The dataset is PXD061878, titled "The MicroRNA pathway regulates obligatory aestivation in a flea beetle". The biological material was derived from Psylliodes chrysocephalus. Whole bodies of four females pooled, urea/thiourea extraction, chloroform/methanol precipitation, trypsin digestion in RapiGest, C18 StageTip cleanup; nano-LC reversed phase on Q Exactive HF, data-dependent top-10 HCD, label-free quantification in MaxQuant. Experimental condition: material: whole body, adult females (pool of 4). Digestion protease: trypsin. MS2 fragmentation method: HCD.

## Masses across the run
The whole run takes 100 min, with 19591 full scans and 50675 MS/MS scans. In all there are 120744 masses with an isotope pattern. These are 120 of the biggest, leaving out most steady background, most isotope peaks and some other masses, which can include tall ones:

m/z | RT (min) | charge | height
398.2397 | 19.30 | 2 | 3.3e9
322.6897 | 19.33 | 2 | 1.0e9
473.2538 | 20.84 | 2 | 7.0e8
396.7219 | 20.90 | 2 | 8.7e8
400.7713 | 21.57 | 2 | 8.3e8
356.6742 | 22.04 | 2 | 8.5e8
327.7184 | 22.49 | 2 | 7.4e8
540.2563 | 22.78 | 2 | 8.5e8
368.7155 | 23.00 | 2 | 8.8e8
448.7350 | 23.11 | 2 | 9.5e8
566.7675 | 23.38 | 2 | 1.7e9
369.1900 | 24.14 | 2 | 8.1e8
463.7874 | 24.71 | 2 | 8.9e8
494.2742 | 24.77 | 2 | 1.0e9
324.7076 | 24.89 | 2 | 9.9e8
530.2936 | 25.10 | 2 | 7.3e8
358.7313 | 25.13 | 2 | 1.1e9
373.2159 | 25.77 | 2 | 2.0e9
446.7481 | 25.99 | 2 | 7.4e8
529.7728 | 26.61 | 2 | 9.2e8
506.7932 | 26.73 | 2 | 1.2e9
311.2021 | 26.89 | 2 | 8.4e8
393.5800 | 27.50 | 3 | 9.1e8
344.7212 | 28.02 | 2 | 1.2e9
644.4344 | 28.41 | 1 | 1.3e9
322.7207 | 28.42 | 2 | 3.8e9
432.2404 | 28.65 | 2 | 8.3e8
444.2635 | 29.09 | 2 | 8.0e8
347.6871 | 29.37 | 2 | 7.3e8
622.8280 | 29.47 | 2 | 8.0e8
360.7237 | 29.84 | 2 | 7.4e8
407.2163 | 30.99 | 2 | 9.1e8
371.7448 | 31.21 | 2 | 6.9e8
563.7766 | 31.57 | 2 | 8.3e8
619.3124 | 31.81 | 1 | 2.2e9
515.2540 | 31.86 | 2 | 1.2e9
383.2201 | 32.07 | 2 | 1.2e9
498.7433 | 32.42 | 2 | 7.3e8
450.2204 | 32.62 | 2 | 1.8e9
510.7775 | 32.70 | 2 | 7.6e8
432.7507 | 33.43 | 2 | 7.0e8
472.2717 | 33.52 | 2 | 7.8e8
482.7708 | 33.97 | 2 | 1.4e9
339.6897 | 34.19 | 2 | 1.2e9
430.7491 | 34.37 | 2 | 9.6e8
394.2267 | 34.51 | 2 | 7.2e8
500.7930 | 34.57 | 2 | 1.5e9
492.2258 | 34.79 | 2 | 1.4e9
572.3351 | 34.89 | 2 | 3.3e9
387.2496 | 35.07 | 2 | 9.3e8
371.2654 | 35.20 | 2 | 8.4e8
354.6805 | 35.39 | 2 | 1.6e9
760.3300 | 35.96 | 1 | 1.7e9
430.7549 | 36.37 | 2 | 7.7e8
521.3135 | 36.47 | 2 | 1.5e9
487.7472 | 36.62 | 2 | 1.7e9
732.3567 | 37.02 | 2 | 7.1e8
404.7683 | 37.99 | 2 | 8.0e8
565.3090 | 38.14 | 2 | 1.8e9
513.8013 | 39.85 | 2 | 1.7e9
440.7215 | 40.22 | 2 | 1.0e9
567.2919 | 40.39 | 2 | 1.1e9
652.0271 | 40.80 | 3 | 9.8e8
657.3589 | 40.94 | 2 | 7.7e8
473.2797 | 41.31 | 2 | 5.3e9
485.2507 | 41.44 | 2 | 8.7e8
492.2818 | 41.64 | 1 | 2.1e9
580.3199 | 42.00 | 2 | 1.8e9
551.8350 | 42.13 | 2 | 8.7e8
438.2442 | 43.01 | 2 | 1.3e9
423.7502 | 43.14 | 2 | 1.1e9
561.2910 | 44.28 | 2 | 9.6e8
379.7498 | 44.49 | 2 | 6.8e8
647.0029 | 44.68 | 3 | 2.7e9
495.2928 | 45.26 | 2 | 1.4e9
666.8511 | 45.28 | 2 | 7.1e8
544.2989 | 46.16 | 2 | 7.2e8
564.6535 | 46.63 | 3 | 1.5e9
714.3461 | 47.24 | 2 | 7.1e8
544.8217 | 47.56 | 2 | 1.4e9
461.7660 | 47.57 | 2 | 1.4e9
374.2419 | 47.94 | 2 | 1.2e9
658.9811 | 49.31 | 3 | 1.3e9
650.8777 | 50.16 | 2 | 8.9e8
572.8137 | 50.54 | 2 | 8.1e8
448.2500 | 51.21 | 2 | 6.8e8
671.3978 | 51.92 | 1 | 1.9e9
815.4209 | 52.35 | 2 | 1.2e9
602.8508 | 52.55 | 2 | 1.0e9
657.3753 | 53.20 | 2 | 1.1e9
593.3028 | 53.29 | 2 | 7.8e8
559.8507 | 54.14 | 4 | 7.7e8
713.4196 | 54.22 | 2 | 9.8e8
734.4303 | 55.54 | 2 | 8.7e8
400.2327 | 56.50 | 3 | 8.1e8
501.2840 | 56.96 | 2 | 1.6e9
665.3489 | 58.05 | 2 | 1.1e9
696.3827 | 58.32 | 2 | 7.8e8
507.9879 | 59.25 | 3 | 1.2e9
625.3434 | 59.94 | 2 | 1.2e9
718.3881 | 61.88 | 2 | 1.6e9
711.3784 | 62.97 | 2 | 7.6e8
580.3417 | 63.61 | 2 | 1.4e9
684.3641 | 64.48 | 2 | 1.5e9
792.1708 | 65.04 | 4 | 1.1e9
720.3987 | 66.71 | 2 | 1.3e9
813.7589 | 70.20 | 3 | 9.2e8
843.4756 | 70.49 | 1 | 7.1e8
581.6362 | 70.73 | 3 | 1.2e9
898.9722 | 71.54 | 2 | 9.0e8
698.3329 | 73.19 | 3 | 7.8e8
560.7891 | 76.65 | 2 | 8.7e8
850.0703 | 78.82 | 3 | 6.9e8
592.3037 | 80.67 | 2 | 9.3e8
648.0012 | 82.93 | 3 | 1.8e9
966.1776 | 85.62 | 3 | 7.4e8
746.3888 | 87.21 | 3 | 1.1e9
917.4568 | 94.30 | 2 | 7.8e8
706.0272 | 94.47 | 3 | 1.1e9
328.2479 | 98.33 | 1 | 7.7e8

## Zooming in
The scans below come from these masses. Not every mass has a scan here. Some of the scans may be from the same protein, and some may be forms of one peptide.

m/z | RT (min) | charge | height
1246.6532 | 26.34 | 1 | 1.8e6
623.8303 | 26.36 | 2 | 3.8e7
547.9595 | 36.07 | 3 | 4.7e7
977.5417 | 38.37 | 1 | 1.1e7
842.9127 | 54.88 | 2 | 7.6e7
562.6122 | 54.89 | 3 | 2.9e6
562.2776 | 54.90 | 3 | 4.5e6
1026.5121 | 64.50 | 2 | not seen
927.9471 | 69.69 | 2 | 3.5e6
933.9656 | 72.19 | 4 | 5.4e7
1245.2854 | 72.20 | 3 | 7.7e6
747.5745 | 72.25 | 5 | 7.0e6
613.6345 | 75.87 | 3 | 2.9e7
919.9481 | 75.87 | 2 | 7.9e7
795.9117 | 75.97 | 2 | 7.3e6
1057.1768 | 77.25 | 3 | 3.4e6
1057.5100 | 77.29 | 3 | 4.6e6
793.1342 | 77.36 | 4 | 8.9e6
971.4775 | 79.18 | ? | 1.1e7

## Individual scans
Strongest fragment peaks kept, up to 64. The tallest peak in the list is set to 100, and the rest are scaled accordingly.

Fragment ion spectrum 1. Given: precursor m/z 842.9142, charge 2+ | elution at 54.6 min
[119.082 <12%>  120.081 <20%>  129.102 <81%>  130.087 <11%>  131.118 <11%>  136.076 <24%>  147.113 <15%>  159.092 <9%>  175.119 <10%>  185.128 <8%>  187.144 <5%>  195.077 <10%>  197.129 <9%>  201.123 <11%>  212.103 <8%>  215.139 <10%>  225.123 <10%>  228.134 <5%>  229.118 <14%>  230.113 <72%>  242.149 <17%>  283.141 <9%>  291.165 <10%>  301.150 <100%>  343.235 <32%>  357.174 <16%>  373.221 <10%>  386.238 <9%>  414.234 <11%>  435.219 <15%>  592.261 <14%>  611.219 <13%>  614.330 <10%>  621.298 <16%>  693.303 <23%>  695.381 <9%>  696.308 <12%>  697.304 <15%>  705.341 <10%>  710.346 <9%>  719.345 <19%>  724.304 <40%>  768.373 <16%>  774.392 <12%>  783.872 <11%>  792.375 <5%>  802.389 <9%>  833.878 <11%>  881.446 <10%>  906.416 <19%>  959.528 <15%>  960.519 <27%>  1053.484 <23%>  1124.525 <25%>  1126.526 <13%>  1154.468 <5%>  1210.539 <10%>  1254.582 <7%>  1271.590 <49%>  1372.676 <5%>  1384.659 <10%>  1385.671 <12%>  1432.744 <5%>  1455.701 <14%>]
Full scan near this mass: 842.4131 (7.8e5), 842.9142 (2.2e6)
Sequences that fit: {"TQAIFAFNVTGDESGK": "secure"}
Source protein: Hydroxysteroid dehydrogenase-like protein 2 (PSYICH_LOCUS8619, A0A9P0GF12)
Identified fragments: 120.081 -> imm. F; 129.102 -> y1-H2O; 130.087 -> y1-NH3; 147.113 -> y1; 185.128 -> int AI; 201.123 -> int VT; 212.103 -> b2-H2O; 230.113 -> b2; 283.141 -> b3-H2O; 291.165 -> y3; 301.150 -> b3; 386.238 -> a4; 414.234 -> b4; 592.261 -> y6; 614.330 -> b6-H2O; 693.303 -> y7; 719.345 -> y14-H2O++; 783.872 -> y15-NH3++; 792.375 -> y8; 906.416 -> y9; 1053.484 -> y10; 1124.525 -> y11; 1271.590 -> y12; 1384.659 -> y13; 1385.671 -> y13 isotope; 1455.701 -> y14

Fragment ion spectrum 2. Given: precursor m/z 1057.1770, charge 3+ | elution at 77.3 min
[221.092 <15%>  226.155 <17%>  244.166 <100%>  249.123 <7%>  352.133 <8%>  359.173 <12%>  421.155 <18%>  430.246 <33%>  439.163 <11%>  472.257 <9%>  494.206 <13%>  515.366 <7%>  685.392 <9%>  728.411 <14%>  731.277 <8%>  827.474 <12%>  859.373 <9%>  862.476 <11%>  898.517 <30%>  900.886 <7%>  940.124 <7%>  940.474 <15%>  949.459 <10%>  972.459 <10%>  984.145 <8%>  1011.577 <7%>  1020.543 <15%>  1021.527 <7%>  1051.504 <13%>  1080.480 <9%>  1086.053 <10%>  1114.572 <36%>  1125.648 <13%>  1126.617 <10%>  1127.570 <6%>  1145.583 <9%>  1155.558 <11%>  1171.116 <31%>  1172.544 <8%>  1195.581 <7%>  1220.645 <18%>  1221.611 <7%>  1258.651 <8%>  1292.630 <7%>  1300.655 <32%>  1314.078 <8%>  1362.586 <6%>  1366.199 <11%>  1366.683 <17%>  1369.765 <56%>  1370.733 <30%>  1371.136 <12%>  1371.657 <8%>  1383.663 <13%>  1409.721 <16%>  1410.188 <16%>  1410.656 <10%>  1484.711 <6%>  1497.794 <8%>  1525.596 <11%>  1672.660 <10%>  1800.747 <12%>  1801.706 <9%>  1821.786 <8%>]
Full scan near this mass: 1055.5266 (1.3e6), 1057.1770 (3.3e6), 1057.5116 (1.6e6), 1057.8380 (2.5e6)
Sequences that fit: {"YGMSMC(+57.02)VLGMHEEFKPFNIAVNALWPK": "secure"}
Source protein: Hydroxysteroid dehydrogenase-like protein 2 (PSYICH_LOCUS8619, A0A9P0GF12)
Identified fragments: 221.092 -> b2; 226.155 -> y2-H2O; 244.166 -> y2; 352.133 -> b3; 359.173 -> int PFN; 421.155 -> b4-H2O; 430.246 -> y3; 439.163 -> b4; 472.257 -> int PFNI; 685.392 -> y12++; 728.411 -> y6; 827.474 -> y7; 898.517 -> y8; 900.886 -> b15++; 1020.543 -> y17++; 1051.504 -> parent-NH3+++; 1086.053 -> y18++; 1114.572 -> y19++; 1125.648 -> y10; 1171.116 -> y20++; 1220.645 -> y21++; 1300.655 -> y22++; 1314.078 -> b23++; 1366.199 -> y23++; 1369.765 -> y12; 1409.721 -> y24++; 1525.596 -> b13; 1672.660 -> b14; 1800.747 -> b15

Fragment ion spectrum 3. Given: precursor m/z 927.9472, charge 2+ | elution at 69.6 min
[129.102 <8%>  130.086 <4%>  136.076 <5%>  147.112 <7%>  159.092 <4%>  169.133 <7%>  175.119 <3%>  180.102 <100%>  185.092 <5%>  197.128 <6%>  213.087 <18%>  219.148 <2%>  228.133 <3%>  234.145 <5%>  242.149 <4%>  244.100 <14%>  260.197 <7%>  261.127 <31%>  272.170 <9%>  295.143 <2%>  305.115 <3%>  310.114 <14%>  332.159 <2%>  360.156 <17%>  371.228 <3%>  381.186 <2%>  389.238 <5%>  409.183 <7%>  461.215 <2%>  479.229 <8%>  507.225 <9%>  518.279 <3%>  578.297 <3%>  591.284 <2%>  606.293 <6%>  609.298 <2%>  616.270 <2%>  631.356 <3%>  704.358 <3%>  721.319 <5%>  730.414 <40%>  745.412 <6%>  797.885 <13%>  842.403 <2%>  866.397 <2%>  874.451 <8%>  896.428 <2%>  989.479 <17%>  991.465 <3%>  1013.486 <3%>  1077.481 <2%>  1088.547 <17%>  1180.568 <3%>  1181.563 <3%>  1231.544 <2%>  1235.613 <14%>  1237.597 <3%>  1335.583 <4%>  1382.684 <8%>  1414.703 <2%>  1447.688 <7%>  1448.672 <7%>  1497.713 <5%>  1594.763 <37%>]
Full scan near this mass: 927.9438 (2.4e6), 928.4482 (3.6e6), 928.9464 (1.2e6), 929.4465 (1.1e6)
Sequences that fit: {"LM(+15.99)PDFFVDENLEEIK": "secure"}
Source protein: Hydroxysteroid dehydrogenase-like protein 2 (PSYICH_LOCUS8619, A0A9P0GF12)
Identified fragments: 129.102 -> y1-H2O; 130.086 -> y1-NH3; 147.112 -> y1; 197.128 -> b2-CH4SO; 260.197 -> y2; 261.127 -> b2; 360.156 -> int PDF; 371.228 -> y3-H2O; 389.238 -> y3; 507.225 -> int PDFF; 518.279 -> y4; 606.293 -> int PDFFV; 721.319 -> int PDFFVD; 745.412 -> y6; 797.885 -> y13++; 874.451 -> y7; 989.479 -> y8; 1088.547 -> y9; 1235.613 -> y10; 1382.684 -> y11; 1497.713 -> y12; 1594.763 -> y13

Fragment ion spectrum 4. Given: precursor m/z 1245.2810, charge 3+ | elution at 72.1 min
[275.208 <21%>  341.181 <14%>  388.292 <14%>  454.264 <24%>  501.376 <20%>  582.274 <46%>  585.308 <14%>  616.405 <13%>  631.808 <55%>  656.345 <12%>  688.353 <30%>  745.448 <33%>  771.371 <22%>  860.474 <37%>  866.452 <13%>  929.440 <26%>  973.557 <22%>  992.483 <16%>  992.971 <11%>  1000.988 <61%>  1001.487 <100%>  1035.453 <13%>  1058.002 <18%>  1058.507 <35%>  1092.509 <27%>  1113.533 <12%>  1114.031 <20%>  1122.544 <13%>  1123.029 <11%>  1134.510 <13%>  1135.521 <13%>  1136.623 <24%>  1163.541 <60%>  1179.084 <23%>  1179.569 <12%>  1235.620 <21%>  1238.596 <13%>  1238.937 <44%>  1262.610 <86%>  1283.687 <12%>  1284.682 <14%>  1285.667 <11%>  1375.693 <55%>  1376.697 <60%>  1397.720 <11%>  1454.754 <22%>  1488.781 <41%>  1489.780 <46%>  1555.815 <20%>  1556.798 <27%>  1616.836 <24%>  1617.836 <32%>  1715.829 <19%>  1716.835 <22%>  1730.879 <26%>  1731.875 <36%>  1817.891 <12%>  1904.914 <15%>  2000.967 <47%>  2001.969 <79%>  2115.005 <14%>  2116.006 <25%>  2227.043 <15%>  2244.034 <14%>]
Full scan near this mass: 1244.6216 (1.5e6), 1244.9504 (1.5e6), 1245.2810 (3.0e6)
Sequences that fit: {"KPDIMADSAYAVLIQN(+0.98)PSTC(+57.02)TGNFYIDEDILKK with an M+2 precursor": "probable"}
Source protein: Hydroxysteroid dehydrogenase-like protein 2 (PSYICH_LOCUS8619, A0A9P0GF12)
Identified fragments: 275.208 -> y2; 341.181 -> b3; 388.292 -> y3; 454.264 -> b4; 501.376 -> y4; 582.274 -> b11++; 585.308 -> b5; 616.405 -> y5; 631.808 -> b12++; 656.345 -> b6; 688.353 -> b13++; 745.448 -> y6; 771.371 -> b7; 860.474 -> y7; 929.440 -> b9; 973.557 -> y8; 992.483 -> y17-NH3++; 1000.988 -> y17++; 1001.487 -> y17++ isotope; 1058.507 -> y18++; 1092.509 -> b10; 1113.533 -> y19-H2O++; 1114.031 -> y19-H2O++ isotope; 1136.623 -> y9; 1163.541 -> b11; 1179.084 -> y20++; 1235.620 -> y21++; 1238.596 -> parent-H2O+++; 1238.937 -> parent-NH3+++; 1262.610 -> b12; 1283.687 -> y10; 1284.682 -> y10 isotope; 1375.693 -> b13; 1376.697 -> b13 isotope; 1397.720 -> y11; 1454.754 -> y12; 1488.781 -> b14; 1489.780 -> b14 isotope; 1555.815 -> y13; 1616.836 -> b15; 1617.836 -> b15 isotope; 1715.829 -> y14; 1716.835 -> y14 isotope; 1731.875 -> b16; 2000.967 -> y17; 2001.969 -> y17 isotope; 2116.006 -> y18; 2227.043 -> y19-NH3; 2244.034 -> y19

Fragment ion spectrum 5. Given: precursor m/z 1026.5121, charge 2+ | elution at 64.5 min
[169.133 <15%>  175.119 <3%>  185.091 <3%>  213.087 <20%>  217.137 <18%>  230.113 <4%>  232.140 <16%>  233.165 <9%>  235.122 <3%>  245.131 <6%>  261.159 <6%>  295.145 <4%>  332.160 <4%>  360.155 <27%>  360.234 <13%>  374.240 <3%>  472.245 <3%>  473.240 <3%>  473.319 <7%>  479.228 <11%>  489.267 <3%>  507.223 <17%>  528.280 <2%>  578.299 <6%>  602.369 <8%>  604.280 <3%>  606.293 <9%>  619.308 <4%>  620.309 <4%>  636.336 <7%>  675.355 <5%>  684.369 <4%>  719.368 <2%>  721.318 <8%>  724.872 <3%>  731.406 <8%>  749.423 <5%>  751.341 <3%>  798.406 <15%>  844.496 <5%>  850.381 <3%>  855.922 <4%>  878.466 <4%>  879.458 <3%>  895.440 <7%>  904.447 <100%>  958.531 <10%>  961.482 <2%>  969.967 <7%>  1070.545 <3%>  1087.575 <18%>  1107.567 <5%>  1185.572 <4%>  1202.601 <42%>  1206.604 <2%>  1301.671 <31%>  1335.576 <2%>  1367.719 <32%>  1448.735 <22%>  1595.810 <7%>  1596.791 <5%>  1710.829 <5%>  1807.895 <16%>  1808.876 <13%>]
Sequences that fit: {"LMPDFFVDENLEEIKGR": "secure"}
Source protein: Hydroxysteroid dehydrogenase-like protein 2 (PSYICH_LOCUS8619, A0A9P0GF12)
Identified fragments: 175.119 -> y1; 185.091 -> int PD-CO; 213.087 -> int PD; 217.137 -> a2; 232.140 -> y2; 245.131 -> b2; 295.145 -> int FF; 360.155 -> int PDF; 360.234 -> y3; 473.319 -> y4; 507.223 -> int PDFF; 602.369 -> y5; 604.280 -> b5; 606.293 -> int PDFFV; 721.318 -> int PDFFVD; 724.872 -> y12++; 731.406 -> y6; 751.341 -> b6; 798.406 -> y13++; 844.496 -> y7; 855.922 -> y14++; 895.440 -> y15-H2O++; 904.447 -> y15++; 958.531 -> y8; 969.967 -> y16++; 1070.545 -> y9-NH3; 1087.575 -> y9; 1185.572 -> y10-NH3; 1202.601 -> y10; 1301.671 -> y11; 1448.735 -> y12; 1595.810 -> y13; 1710.829 -> y14; 1807.895 -> y15

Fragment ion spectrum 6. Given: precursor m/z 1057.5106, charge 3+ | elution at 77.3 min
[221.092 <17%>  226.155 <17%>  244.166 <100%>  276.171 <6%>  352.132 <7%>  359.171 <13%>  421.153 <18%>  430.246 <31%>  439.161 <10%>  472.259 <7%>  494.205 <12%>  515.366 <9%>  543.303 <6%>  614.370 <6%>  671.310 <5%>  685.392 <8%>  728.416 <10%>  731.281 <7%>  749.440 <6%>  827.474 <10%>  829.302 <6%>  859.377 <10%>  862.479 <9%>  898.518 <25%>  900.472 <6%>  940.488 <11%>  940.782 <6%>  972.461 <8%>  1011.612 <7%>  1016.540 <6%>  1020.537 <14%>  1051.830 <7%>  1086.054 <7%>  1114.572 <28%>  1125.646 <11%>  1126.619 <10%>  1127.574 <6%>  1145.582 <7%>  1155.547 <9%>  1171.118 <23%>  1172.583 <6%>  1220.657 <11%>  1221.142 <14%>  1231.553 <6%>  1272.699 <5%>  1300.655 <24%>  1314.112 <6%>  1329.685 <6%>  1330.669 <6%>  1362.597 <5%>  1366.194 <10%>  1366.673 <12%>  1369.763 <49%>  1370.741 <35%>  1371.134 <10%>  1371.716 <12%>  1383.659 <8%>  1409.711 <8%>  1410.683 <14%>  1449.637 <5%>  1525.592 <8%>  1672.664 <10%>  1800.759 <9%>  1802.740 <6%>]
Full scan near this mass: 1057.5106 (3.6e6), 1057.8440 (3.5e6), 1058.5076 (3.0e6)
Sequences that fit: {"YGMSMC(+57.02)VLGMHEEFKPFNIAVNALWPK with an M+1 precursor": "secure"}
Source protein: Hydroxysteroid dehydrogenase-like protein 2 (PSYICH_LOCUS8619, A0A9P0GF12)
Identified fragments: 221.092 -> b2; 226.155 -> y2-H2O; 244.166 -> y2; 276.171 -> int FK; 352.132 -> b3; 359.171 -> int PFN; 421.153 -> b4-H2O; 430.246 -> y3; 439.161 -> b4; 472.259 -> int PFNI; 614.370 -> y5; 685.392 -> y12++; 728.416 -> y6; 749.440 -> y13++; 827.474 -> y7; 829.302 -> b7; 898.518 -> y8; 1011.612 -> y9; 1020.537 -> y17++; 1086.054 -> y18++; 1114.572 -> y19++; 1125.646 -> y10; 1171.118 -> y20++; 1220.657 -> y21++; 1272.699 -> y11; 1300.655 -> y22++; 1314.112 -> b23++; 1366.194 -> y23++; 1369.763 -> y12; 1409.711 -> y24++; 1525.592 -> b13; 1672.664 -> b14; 1800.759 -> b15

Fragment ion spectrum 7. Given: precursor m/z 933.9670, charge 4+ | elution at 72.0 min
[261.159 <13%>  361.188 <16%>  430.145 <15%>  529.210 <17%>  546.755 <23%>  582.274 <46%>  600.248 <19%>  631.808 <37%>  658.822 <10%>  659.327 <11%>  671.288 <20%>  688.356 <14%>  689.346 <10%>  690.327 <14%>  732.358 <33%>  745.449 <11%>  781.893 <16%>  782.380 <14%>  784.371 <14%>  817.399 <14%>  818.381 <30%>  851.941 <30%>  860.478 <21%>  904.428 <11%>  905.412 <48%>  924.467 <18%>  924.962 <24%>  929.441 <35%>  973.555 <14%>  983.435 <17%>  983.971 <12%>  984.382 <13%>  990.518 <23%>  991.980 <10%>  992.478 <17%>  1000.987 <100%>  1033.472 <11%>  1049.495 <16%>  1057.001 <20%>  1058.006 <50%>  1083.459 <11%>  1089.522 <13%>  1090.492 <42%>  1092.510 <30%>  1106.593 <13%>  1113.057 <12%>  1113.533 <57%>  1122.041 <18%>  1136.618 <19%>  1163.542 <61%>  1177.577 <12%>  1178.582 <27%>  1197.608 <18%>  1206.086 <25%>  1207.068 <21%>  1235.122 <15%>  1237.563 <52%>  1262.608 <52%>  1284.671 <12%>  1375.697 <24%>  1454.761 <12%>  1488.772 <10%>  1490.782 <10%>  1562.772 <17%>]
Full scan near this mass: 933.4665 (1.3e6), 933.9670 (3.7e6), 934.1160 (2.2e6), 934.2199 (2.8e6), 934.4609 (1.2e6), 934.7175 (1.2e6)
Sequences that fit: {"KPDIMADSAYAVLIQNPSTC(+57.02)TGNFYIDEDILKK with an M+2 precursor": "probable"}
Source protein: Hydroxysteroid dehydrogenase-like protein 2 (PSYICH_LOCUS8619, A0A9P0GF12)
Identified fragments: 546.755 -> b10++; 582.274 -> b11++; 631.808 -> b12++; 688.356 -> b13++; 745.449 -> y6; 860.478 -> y7; 929.441 -> b9; 973.555 -> y8; 991.980 -> y17-H2O++; 992.478 -> y17-NH3++; 1000.987 -> y17++; 1049.495 -> y18-NH3++; 1058.006 -> y18++; 1092.510 -> b10; 1113.533 -> y19-NH3++; 1122.041 -> y19++; 1136.618 -> y9; 1163.542 -> b11; 1178.582 -> y20++; 1235.122 -> y21++; 1262.608 -> b12; 1284.671 -> y22++; 1375.697 -> b13; 1454.761 -> y12; 1488.772 -> b14

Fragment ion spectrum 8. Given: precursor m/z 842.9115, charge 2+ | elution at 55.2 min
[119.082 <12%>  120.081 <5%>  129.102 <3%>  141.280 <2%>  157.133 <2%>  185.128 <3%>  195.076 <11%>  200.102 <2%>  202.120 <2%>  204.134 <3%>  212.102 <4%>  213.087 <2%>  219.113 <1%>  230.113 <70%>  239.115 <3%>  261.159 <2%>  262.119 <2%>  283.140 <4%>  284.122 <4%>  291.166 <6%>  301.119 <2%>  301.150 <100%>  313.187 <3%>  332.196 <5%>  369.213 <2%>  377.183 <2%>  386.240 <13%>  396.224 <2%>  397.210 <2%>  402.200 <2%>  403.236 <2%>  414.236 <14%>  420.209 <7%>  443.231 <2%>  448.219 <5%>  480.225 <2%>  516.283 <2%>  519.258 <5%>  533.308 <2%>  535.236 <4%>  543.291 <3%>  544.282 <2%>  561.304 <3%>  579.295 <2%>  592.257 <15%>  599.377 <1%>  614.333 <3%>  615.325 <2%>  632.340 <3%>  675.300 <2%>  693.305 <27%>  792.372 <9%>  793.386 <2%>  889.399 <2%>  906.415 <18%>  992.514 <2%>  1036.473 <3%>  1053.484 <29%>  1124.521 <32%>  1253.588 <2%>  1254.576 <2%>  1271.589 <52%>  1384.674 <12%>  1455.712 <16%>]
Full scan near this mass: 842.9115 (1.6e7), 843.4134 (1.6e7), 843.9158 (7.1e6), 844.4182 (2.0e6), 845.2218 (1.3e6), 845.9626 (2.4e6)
Same precursor as scan 1. Shared peaks include that scan's y7, y8, y9, y10, y11, y12, y13 and y14.
Sequences that fit: {"TQAIFAFNVTGDESGK": "secure"}
Source protein: Hydroxysteroid dehydrogenase-like protein 2 (PSYICH_LOCUS8619, A0A9P0GF12)
Identified fragments: 120.081 -> imm. F; 129.102 -> y1-H2O; 157.133 -> int AI-CO; 185.128 -> int AI; 200.102 -> int QA; 202.120 -> a2; 204.134 -> y2; 212.102 -> b2-H2O; 213.087 -> b2-NH3; 219.113 -> int FA; 230.113 -> b2; 261.159 -> int IF; 262.119 -> int FN; 283.140 -> b3-H2O; 284.122 -> b3-NH3; 291.166 -> y3; 301.150 -> b3; 313.187 -> int QAI; 332.196 -> int AIF; 386.240 -> a4; 396.224 -> b4-H2O; 397.210 -> b4-NH3; 402.200 -> y4-H2O; 403.236 -> int AIFA; 414.236 -> b4; 420.209 -> y4; 480.225 -> int FAFN; 533.308 -> a5; 535.236 -> y5; 543.291 -> b5-H2O; 544.282 -> b5-NH3; 561.304 -> b5; 592.257 -> y6; 614.333 -> b6-H2O; 632.340 -> b6; 675.300 -> y7-H2O; 693.305 -> y7; 792.372 -> y8; 906.415 -> y9; 992.514 -> b9; 1053.484 -> y10; 1124.521 -> y11; 1253.588 -> y12-H2O; 1271.589 -> y12; 1384.674 -> y13; 1455.712 -> y14

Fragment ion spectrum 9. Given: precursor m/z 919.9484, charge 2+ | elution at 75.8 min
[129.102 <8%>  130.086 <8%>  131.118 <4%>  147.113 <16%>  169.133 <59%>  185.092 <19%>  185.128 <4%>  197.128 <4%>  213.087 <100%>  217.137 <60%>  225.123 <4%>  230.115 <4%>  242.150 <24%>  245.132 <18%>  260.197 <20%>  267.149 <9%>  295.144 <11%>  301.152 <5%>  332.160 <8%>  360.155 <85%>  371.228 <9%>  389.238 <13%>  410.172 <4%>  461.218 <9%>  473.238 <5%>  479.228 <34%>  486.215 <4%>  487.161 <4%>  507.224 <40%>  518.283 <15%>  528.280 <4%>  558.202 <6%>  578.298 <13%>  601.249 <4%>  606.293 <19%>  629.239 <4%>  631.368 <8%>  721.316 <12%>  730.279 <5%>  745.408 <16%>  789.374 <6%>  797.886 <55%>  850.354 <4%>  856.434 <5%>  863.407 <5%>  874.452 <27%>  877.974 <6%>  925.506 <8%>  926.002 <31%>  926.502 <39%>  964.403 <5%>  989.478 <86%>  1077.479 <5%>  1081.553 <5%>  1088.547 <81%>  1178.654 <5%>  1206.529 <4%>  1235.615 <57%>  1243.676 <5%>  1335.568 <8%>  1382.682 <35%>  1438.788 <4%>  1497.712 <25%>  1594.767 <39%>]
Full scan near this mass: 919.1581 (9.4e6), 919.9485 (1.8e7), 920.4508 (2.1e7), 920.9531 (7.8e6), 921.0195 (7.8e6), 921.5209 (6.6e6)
Against scan 3, the neutral mass is about 16.00 Da lighter. The peaks in common include scan 3's y7, y8, y9, y10, y11, y12, y13 and y13++. Shifted by that mass: scan 3's b2 to 245.132.
Sequences that fit: {"LMPDFFVDENLEEIK": "secure"}
Source protein: Hydroxysteroid dehydrogenase-like protein 2 (PSYICH_LOCUS8619, A0A9P0GF12)
Identified fragments: 129.102 -> y1-H2O; 130.086 -> y1-NH3; 147.113 -> y1; 185.092 -> int PD-CO; 213.087 -> int PD; 217.137 -> a2; 245.132 -> b2; 260.197 -> y2; 267.149 -> int FF-CO; 295.144 -> int FF; 360.155 -> int PDF; 371.228 -> y3-H2O; 389.238 -> y3; 410.172 -> int DFF; 507.224 -> int PDFF; 518.283 -> y4; 606.293 -> int PDFFV; 631.368 -> y5; 721.316 -> int PDFFVD; 745.408 -> y6; 789.374 -> y13-NH3++; 797.886 -> y13++; 856.434 -> y7-H2O; 863.407 -> y14++; 874.452 -> y7; 989.478 -> y8; 1088.547 -> y9; 1235.615 -> y10; 1382.682 -> y11; 1497.712 -> y12; 1594.767 -> y13

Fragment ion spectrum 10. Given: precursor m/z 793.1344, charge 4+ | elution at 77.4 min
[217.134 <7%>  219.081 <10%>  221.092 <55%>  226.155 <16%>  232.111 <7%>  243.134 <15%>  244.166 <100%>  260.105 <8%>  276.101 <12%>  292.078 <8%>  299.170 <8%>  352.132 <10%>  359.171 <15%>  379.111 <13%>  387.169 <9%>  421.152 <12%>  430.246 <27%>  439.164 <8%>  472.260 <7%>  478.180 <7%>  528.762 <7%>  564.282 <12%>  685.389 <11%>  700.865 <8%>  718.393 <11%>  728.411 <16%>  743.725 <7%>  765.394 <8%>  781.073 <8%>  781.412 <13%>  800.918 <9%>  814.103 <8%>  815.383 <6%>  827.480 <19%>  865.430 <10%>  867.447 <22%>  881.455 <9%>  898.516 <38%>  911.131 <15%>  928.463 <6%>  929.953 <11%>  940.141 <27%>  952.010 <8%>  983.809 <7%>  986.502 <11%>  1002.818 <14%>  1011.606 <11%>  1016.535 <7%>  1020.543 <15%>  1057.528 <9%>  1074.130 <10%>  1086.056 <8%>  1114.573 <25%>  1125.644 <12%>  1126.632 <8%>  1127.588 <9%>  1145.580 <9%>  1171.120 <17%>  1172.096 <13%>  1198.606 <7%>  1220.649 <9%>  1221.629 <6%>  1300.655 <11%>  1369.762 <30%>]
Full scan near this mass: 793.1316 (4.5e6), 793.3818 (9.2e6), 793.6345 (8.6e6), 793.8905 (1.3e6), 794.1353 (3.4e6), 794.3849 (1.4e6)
Same neutral mass as scan 2, in a different charge state and at about the same time. The peaks in common include scan 2's y12, y12++, y17++, y18++, y19++, y20++, y21++ and y22++.
Sequences that fit: {"YGMSMC(+57.02)VLGMHEEFKPFNIAVNALWPK": "secure"}
Source protein: Hydroxysteroid dehydrogenase-like protein 2 (PSYICH_LOCUS8619, A0A9P0GF12)
Identified fragments: 219.081 -> int MS; 221.092 -> b2; 226.155 -> y2-H2O; 232.111 -> int C(+57.02)V-CO; 244.166 -> y2; 260.105 -> int C(+57.02)V; 276.101 -> int GMS; 292.078 -> int MC(+57.02); 299.170 -> y5-NH3++; 352.132 -> b3; 359.171 -> int PFN; 379.111 -> int SMC(+57.02); 421.152 -> b4-H2O; 430.246 -> y3; 439.164 -> b4; 478.180 -> int SMC(+57.02)V; 685.389 -> y12++; 728.411 -> y6; 781.073 -> y20+++; 781.412 -> y20+++ isotope; 814.103 -> y21+++; 827.480 -> y7; 867.447 -> y22+++; 898.516 -> y8; 911.131 -> y23+++; 940.141 -> y24+++; 952.010 -> y16++; 983.809 -> y25+++; 1002.818 -> y26+++; 1011.606 -> y9; 1020.543 -> y17++; 1086.056 -> y18++; 1114.573 -> y19++; 1125.644 -> y10; 1171.120 -> y20++; 1220.649 -> y21++; 1300.655 -> y22++; 1369.762 -> y12

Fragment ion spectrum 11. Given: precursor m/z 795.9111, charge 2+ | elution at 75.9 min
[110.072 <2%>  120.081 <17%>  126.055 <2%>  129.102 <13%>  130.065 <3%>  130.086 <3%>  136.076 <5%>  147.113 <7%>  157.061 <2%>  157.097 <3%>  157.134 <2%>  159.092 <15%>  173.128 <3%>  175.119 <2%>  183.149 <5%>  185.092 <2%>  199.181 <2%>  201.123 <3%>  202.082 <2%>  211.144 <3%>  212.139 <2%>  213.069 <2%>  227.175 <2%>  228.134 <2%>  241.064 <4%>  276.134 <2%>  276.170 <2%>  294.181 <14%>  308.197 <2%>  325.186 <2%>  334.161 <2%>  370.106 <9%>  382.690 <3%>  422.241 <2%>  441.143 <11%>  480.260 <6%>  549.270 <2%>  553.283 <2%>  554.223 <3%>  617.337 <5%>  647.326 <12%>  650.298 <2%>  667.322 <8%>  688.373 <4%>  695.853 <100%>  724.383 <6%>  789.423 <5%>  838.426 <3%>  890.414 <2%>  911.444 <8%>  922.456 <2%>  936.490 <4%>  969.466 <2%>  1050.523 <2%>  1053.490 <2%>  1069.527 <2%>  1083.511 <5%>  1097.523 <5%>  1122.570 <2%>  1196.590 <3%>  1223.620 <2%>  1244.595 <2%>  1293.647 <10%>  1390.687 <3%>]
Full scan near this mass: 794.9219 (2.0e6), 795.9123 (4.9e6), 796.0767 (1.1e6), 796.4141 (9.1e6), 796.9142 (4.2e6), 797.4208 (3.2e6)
Sequences that fit: {"LSPPLNMNPFWFK": "secure"}
Source protein: Hydroxysteroid dehydrogenase-like protein 2 (PSYICH_LOCUS8619, A0A9P0GF12)
Identified fragments: 120.081 -> imm. F; 129.102 -> y1-H2O; 130.086 -> y1-NH3; 147.113 -> y1; 157.097 -> int SP-CO; 159.092 -> imm. W; 173.128 -> a2; 183.149 -> int PL-CO; 185.092 -> int SP; 201.123 -> b2; 211.144 -> int PL; 228.134 -> int LN; 276.170 -> y2-H2O; 294.181 -> y2; 308.197 -> int PPL; 325.186 -> int PLN; 422.241 -> int PPLN; 480.260 -> y3; 553.283 -> int PPLNM; 647.326 -> y10++; 667.322 -> int PPLNMN; 695.853 -> y11++; 724.383 -> y5; 838.426 -> y6; 969.466 -> y7; 1083.511 -> y8; 1196.590 -> y9; 1293.647 -> y10; 1390.687 -> y11

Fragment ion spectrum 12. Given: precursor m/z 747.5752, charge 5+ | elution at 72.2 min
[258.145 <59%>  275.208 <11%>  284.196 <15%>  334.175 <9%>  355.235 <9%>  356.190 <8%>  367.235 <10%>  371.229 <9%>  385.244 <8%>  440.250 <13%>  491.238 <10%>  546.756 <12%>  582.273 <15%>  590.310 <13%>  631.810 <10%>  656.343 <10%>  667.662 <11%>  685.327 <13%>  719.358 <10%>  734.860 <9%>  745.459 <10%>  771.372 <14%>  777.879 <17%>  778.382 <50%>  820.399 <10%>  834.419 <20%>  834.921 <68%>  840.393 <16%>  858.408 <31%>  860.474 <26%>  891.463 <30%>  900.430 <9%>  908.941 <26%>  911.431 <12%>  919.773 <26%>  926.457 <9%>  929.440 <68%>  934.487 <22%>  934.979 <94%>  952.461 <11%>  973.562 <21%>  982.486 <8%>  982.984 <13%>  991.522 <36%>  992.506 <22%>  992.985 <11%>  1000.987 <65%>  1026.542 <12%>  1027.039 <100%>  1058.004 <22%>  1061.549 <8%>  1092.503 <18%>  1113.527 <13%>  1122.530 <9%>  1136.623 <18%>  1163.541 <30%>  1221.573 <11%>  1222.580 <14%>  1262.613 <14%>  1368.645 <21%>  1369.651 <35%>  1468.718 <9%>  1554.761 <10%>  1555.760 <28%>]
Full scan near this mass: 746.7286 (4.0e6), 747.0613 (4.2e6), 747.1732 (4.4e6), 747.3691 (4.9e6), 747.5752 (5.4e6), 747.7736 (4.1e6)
Sequences that fit: {"KPDIMADSAYAVLIQNPSTC(+57.02)TGNFYIDEDILKK with an M+3 precursor": "probable"}
Source protein: Hydroxysteroid dehydrogenase-like protein 2 (PSYICH_LOCUS8619, A0A9P0GF12)
Identified fragments: 275.208 -> y2; 284.196 -> int AVL; 334.175 -> int YAV; 355.235 -> int LIQ; 356.190 -> int IQN; 546.756 -> b10++; 582.273 -> b11++; 631.810 -> b12++; 656.343 -> b6; 667.662 -> y17+++; 771.372 -> b7; 840.393 -> b8-H2O; 858.408 -> b8; 860.474 -> y7; 900.430 -> y15-NH3++; 908.941 -> y15++; 911.431 -> b9-H2O; 929.440 -> b9; 952.461 -> y16++; 973.562 -> y8; 1000.987 -> y17++; 1058.004 -> y18++; 1092.503 -> b10; 1113.527 -> y19-NH3++; 1136.623 -> y9; 1163.541 -> b11; 1262.613 -> b12

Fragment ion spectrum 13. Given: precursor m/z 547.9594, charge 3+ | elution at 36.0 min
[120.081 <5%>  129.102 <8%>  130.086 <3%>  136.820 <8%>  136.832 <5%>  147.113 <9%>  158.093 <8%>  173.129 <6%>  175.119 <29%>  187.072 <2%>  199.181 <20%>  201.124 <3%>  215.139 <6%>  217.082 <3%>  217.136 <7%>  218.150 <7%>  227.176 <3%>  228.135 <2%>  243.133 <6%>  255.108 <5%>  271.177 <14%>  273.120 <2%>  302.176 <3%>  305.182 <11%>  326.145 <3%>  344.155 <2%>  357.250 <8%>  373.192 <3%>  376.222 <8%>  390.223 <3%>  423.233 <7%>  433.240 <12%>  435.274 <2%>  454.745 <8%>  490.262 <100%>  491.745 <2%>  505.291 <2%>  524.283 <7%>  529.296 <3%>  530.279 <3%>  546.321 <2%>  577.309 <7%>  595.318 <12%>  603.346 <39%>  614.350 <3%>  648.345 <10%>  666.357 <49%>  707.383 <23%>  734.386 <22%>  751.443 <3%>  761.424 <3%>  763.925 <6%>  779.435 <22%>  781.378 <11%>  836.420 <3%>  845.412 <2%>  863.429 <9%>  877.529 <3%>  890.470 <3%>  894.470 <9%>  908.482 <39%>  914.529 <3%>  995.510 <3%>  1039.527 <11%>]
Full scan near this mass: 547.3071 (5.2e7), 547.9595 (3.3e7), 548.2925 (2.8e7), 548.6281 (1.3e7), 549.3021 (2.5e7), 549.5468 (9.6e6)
Sequences that fit: {"TAIHTAAIEMLGGASAK": "secure"}
Source protein: Hydroxysteroid dehydrogenase-like protein 2 (PSYICH_LOCUS8619, A0A9P0GF12)
Identified fragments: 129.102 -> y1-H2O; 130.086 -> y1-NH3; 147.113 -> y1; 201.124 -> y2-NH3; 215.139 -> int IE-CO; 218.150 -> y2; 228.135 -> int LGG; 243.133 -> int IE; 273.120 -> int GGAS; 302.176 -> y7++; 305.182 -> y3; 376.222 -> y4; 390.223 -> b8++; 423.233 -> b4; 433.240 -> y5; 454.745 -> b9++; 490.262 -> y6; 524.283 -> b5; 577.309 -> b6-H2O; 595.318 -> b6; 603.346 -> y7; 648.345 -> b7-H2O; 666.357 -> b7; 734.386 -> y8; 751.443 -> a8; 761.424 -> b8-H2O; 779.435 -> b8; 845.412 -> y9-H2O; 863.429 -> y9; 890.470 -> b9-H2O; 908.482 -> b9; 1039.527 -> b10

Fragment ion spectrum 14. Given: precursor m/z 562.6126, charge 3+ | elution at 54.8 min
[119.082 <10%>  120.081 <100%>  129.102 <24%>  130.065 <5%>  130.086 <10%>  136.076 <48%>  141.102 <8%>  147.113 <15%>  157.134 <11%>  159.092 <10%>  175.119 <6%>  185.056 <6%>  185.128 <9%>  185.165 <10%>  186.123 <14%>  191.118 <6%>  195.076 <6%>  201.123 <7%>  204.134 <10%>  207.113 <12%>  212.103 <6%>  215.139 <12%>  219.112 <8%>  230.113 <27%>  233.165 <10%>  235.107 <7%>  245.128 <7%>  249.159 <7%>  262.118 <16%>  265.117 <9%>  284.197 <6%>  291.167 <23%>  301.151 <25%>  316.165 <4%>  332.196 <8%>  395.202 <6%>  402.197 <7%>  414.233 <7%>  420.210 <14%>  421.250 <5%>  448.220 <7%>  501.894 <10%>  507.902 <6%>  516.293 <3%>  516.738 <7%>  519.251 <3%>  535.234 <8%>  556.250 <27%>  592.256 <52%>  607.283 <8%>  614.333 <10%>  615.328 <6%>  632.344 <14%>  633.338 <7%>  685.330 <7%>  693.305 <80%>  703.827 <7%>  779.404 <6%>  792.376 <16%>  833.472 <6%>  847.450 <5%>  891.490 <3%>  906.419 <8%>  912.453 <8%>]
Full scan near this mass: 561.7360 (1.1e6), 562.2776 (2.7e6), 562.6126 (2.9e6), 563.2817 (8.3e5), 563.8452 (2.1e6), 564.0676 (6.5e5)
Sequences that fit: {"TQAIFAFNVTGDESGK with an M+1 precursor": "secure"}
Source protein: Hydroxysteroid dehydrogenase-like protein 2 (PSYICH_LOCUS8619, A0A9P0GF12)
Identified fragments: 120.081 -> imm. F; 129.102 -> y1-H2O; 130.086 -> y1-NH3; 147.113 -> y1; 157.134 -> int AI-CO; 185.128 -> int AI; 186.123 -> y2-H2O; 191.118 -> int FA-CO; 201.123 -> int VT; 204.134 -> y2; 212.103 -> b2-H2O; 219.112 -> int FA; 230.113 -> b2; 262.118 -> int FN; 291.167 -> y3; 301.151 -> b3; 332.196 -> int AIF; 402.197 -> y4-H2O; 414.233 -> b4; 420.210 -> y4; 535.234 -> y5; 592.256 -> y6; 614.333 -> b6-H2O; 632.344 -> b6; 693.305 -> y7; 779.404 -> b7; 792.376 -> y8; 906.419 -> y9

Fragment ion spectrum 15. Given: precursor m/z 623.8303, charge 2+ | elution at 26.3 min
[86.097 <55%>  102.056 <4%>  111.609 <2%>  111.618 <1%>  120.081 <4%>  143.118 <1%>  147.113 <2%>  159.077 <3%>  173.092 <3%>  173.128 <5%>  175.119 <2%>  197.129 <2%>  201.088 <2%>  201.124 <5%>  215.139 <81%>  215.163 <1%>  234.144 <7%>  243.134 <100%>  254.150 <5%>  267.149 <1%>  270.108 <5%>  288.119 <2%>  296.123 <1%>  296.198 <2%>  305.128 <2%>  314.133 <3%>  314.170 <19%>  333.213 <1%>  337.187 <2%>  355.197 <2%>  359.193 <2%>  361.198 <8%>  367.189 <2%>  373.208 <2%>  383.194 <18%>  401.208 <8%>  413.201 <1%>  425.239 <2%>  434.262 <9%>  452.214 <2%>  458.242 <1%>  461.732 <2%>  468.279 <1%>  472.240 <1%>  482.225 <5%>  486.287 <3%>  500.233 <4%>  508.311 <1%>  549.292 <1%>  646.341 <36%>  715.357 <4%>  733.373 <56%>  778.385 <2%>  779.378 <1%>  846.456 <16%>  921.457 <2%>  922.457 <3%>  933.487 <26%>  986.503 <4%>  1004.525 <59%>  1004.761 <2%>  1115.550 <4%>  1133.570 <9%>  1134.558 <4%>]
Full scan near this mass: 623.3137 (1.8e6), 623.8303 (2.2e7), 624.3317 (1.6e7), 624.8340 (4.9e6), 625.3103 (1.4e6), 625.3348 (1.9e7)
Sequences that fit: {"IEASISPDTVSK": "secure"}
Source protein: Hydroxysteroid dehydrogenase-like protein 2 (PSYICH_LOCUS8619, A0A9P0GF12)
Identified fragments: 86.097 -> imm. L/I; 102.056 -> imm. E; 147.113 -> y1; 159.077 -> int AS; 173.092 -> int EA-CO; 173.128 -> int SI-CO; 201.088 -> int EA; 201.124 -> int SI; 215.139 -> a2; 234.144 -> y2; 243.134 -> b2; 270.108 -> int EAS-H2O; 288.119 -> int EAS; 296.123 -> int PDT-H2O; 314.133 -> int PDT; 314.170 -> b3; 333.213 -> y3; 359.193 -> int ASIS; 367.189 -> y7++; 383.194 -> b4-H2O; 413.201 -> int ISPD; 434.262 -> y4; 458.242 -> y9-H2O++; 500.233 -> int PDTVS; 549.292 -> y5; 646.341 -> y6; 715.357 -> y7-H2O; 733.373 -> y7; 846.456 -> y8; 933.487 -> y9; 1004.525 -> y10; 1115.550 -> y11-H2O; 1133.570 -> y11

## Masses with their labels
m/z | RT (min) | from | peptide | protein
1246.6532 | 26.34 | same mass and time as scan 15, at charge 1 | IEASISPDTVSK | Hydroxysteroid dehydrogenase-like protein 2 (A0A9P0GF12)
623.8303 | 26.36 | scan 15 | IEASISPDTVSK | Hydroxysteroid dehydrogenase-like protein 2 (A0A9P0GF12)
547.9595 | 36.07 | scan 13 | TAIHTAAIEMLGGASAK | Hydroxysteroid dehydrogenase-like protein 2 (A0A9P0GF12)
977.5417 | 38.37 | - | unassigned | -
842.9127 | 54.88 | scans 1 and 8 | TQAIFAFNVTGDESGK | Hydroxysteroid dehydrogenase-like protein 2 (A0A9P0GF12)
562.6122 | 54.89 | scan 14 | TQAIFAFNVTGDESGK with an M+1 precursor | Hydroxysteroid dehydrogenase-like protein 2 (A0A9P0GF12)
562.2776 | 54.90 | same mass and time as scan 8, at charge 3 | TQAIFAFNVTGDESGK | Hydroxysteroid dehydrogenase-like protein 2 (A0A9P0GF12)
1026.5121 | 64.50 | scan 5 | LMPDFFVDENLEEIKGR | Hydroxysteroid dehydrogenase-like protein 2 (A0A9P0GF12)
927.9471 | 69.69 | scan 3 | LM(+15.99)PDFFVDENLEEIK | Hydroxysteroid dehydrogenase-like protein 2 (A0A9P0GF12)
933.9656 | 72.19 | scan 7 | KPDIMADSAYAVLIQNPSTC(+57.02)TGNFYIDEDILKK with an M+2 precursor | Hydroxysteroid dehydrogenase-like protein 2 (A0A9P0GF12)
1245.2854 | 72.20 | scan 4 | KPDIMADSAYAVLIQN(+0.98)PSTC(+57.02)TGNFYIDEDILKK with an M+2 precursor | Hydroxysteroid dehydrogenase-like protein 2 (A0A9P0GF12)
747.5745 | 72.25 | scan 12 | KPDIMADSAYAVLIQNPSTC(+57.02)TGNFYIDEDILKK with an M+3 precursor | Hydroxysteroid dehydrogenase-like protein 2 (A0A9P0GF12)
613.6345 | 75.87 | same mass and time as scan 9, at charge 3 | LMPDFFVDENLEEIK | Hydroxysteroid dehydrogenase-like protein 2 (A0A9P0GF12)
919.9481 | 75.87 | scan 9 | LMPDFFVDENLEEIK | Hydroxysteroid dehydrogenase-like protein 2 (A0A9P0GF12)
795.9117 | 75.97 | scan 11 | LSPPLNMNPFWFK | Hydroxysteroid dehydrogenase-like protein 2 (A0A9P0GF12)
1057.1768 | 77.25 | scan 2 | YGMSMC(+57.02)VLGMHEEFKPFNIAVNALWPK | Hydroxysteroid dehydrogenase-like protein 2 (A0A9P0GF12)
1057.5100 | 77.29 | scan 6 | YGMSMC(+57.02)VLGMHEEFKPFNIAVNALWPK with an M+1 precursor | Hydroxysteroid dehydrogenase-like protein 2 (A0A9P0GF12)
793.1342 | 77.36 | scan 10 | YGMSMC(+57.02)VLGMHEEFKPFNIAVNALWPK | Hydroxysteroid dehydrogenase-like protein 2 (A0A9P0GF12)
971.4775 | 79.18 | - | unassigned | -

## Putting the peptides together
- Scans 1, 2, 3, 4, 5, 6, 7, 8, 9, 10, 11, 12, 13, 14 and 15: 8 peptides of Hydroxysteroid dehydrogenase-like protein 2 (PSYICH_LOCUS8619, A0A9P0GF12). These scans cover residues 150-162, 172-215, 220-252, 271-287 and 315-342 of its 416 residues.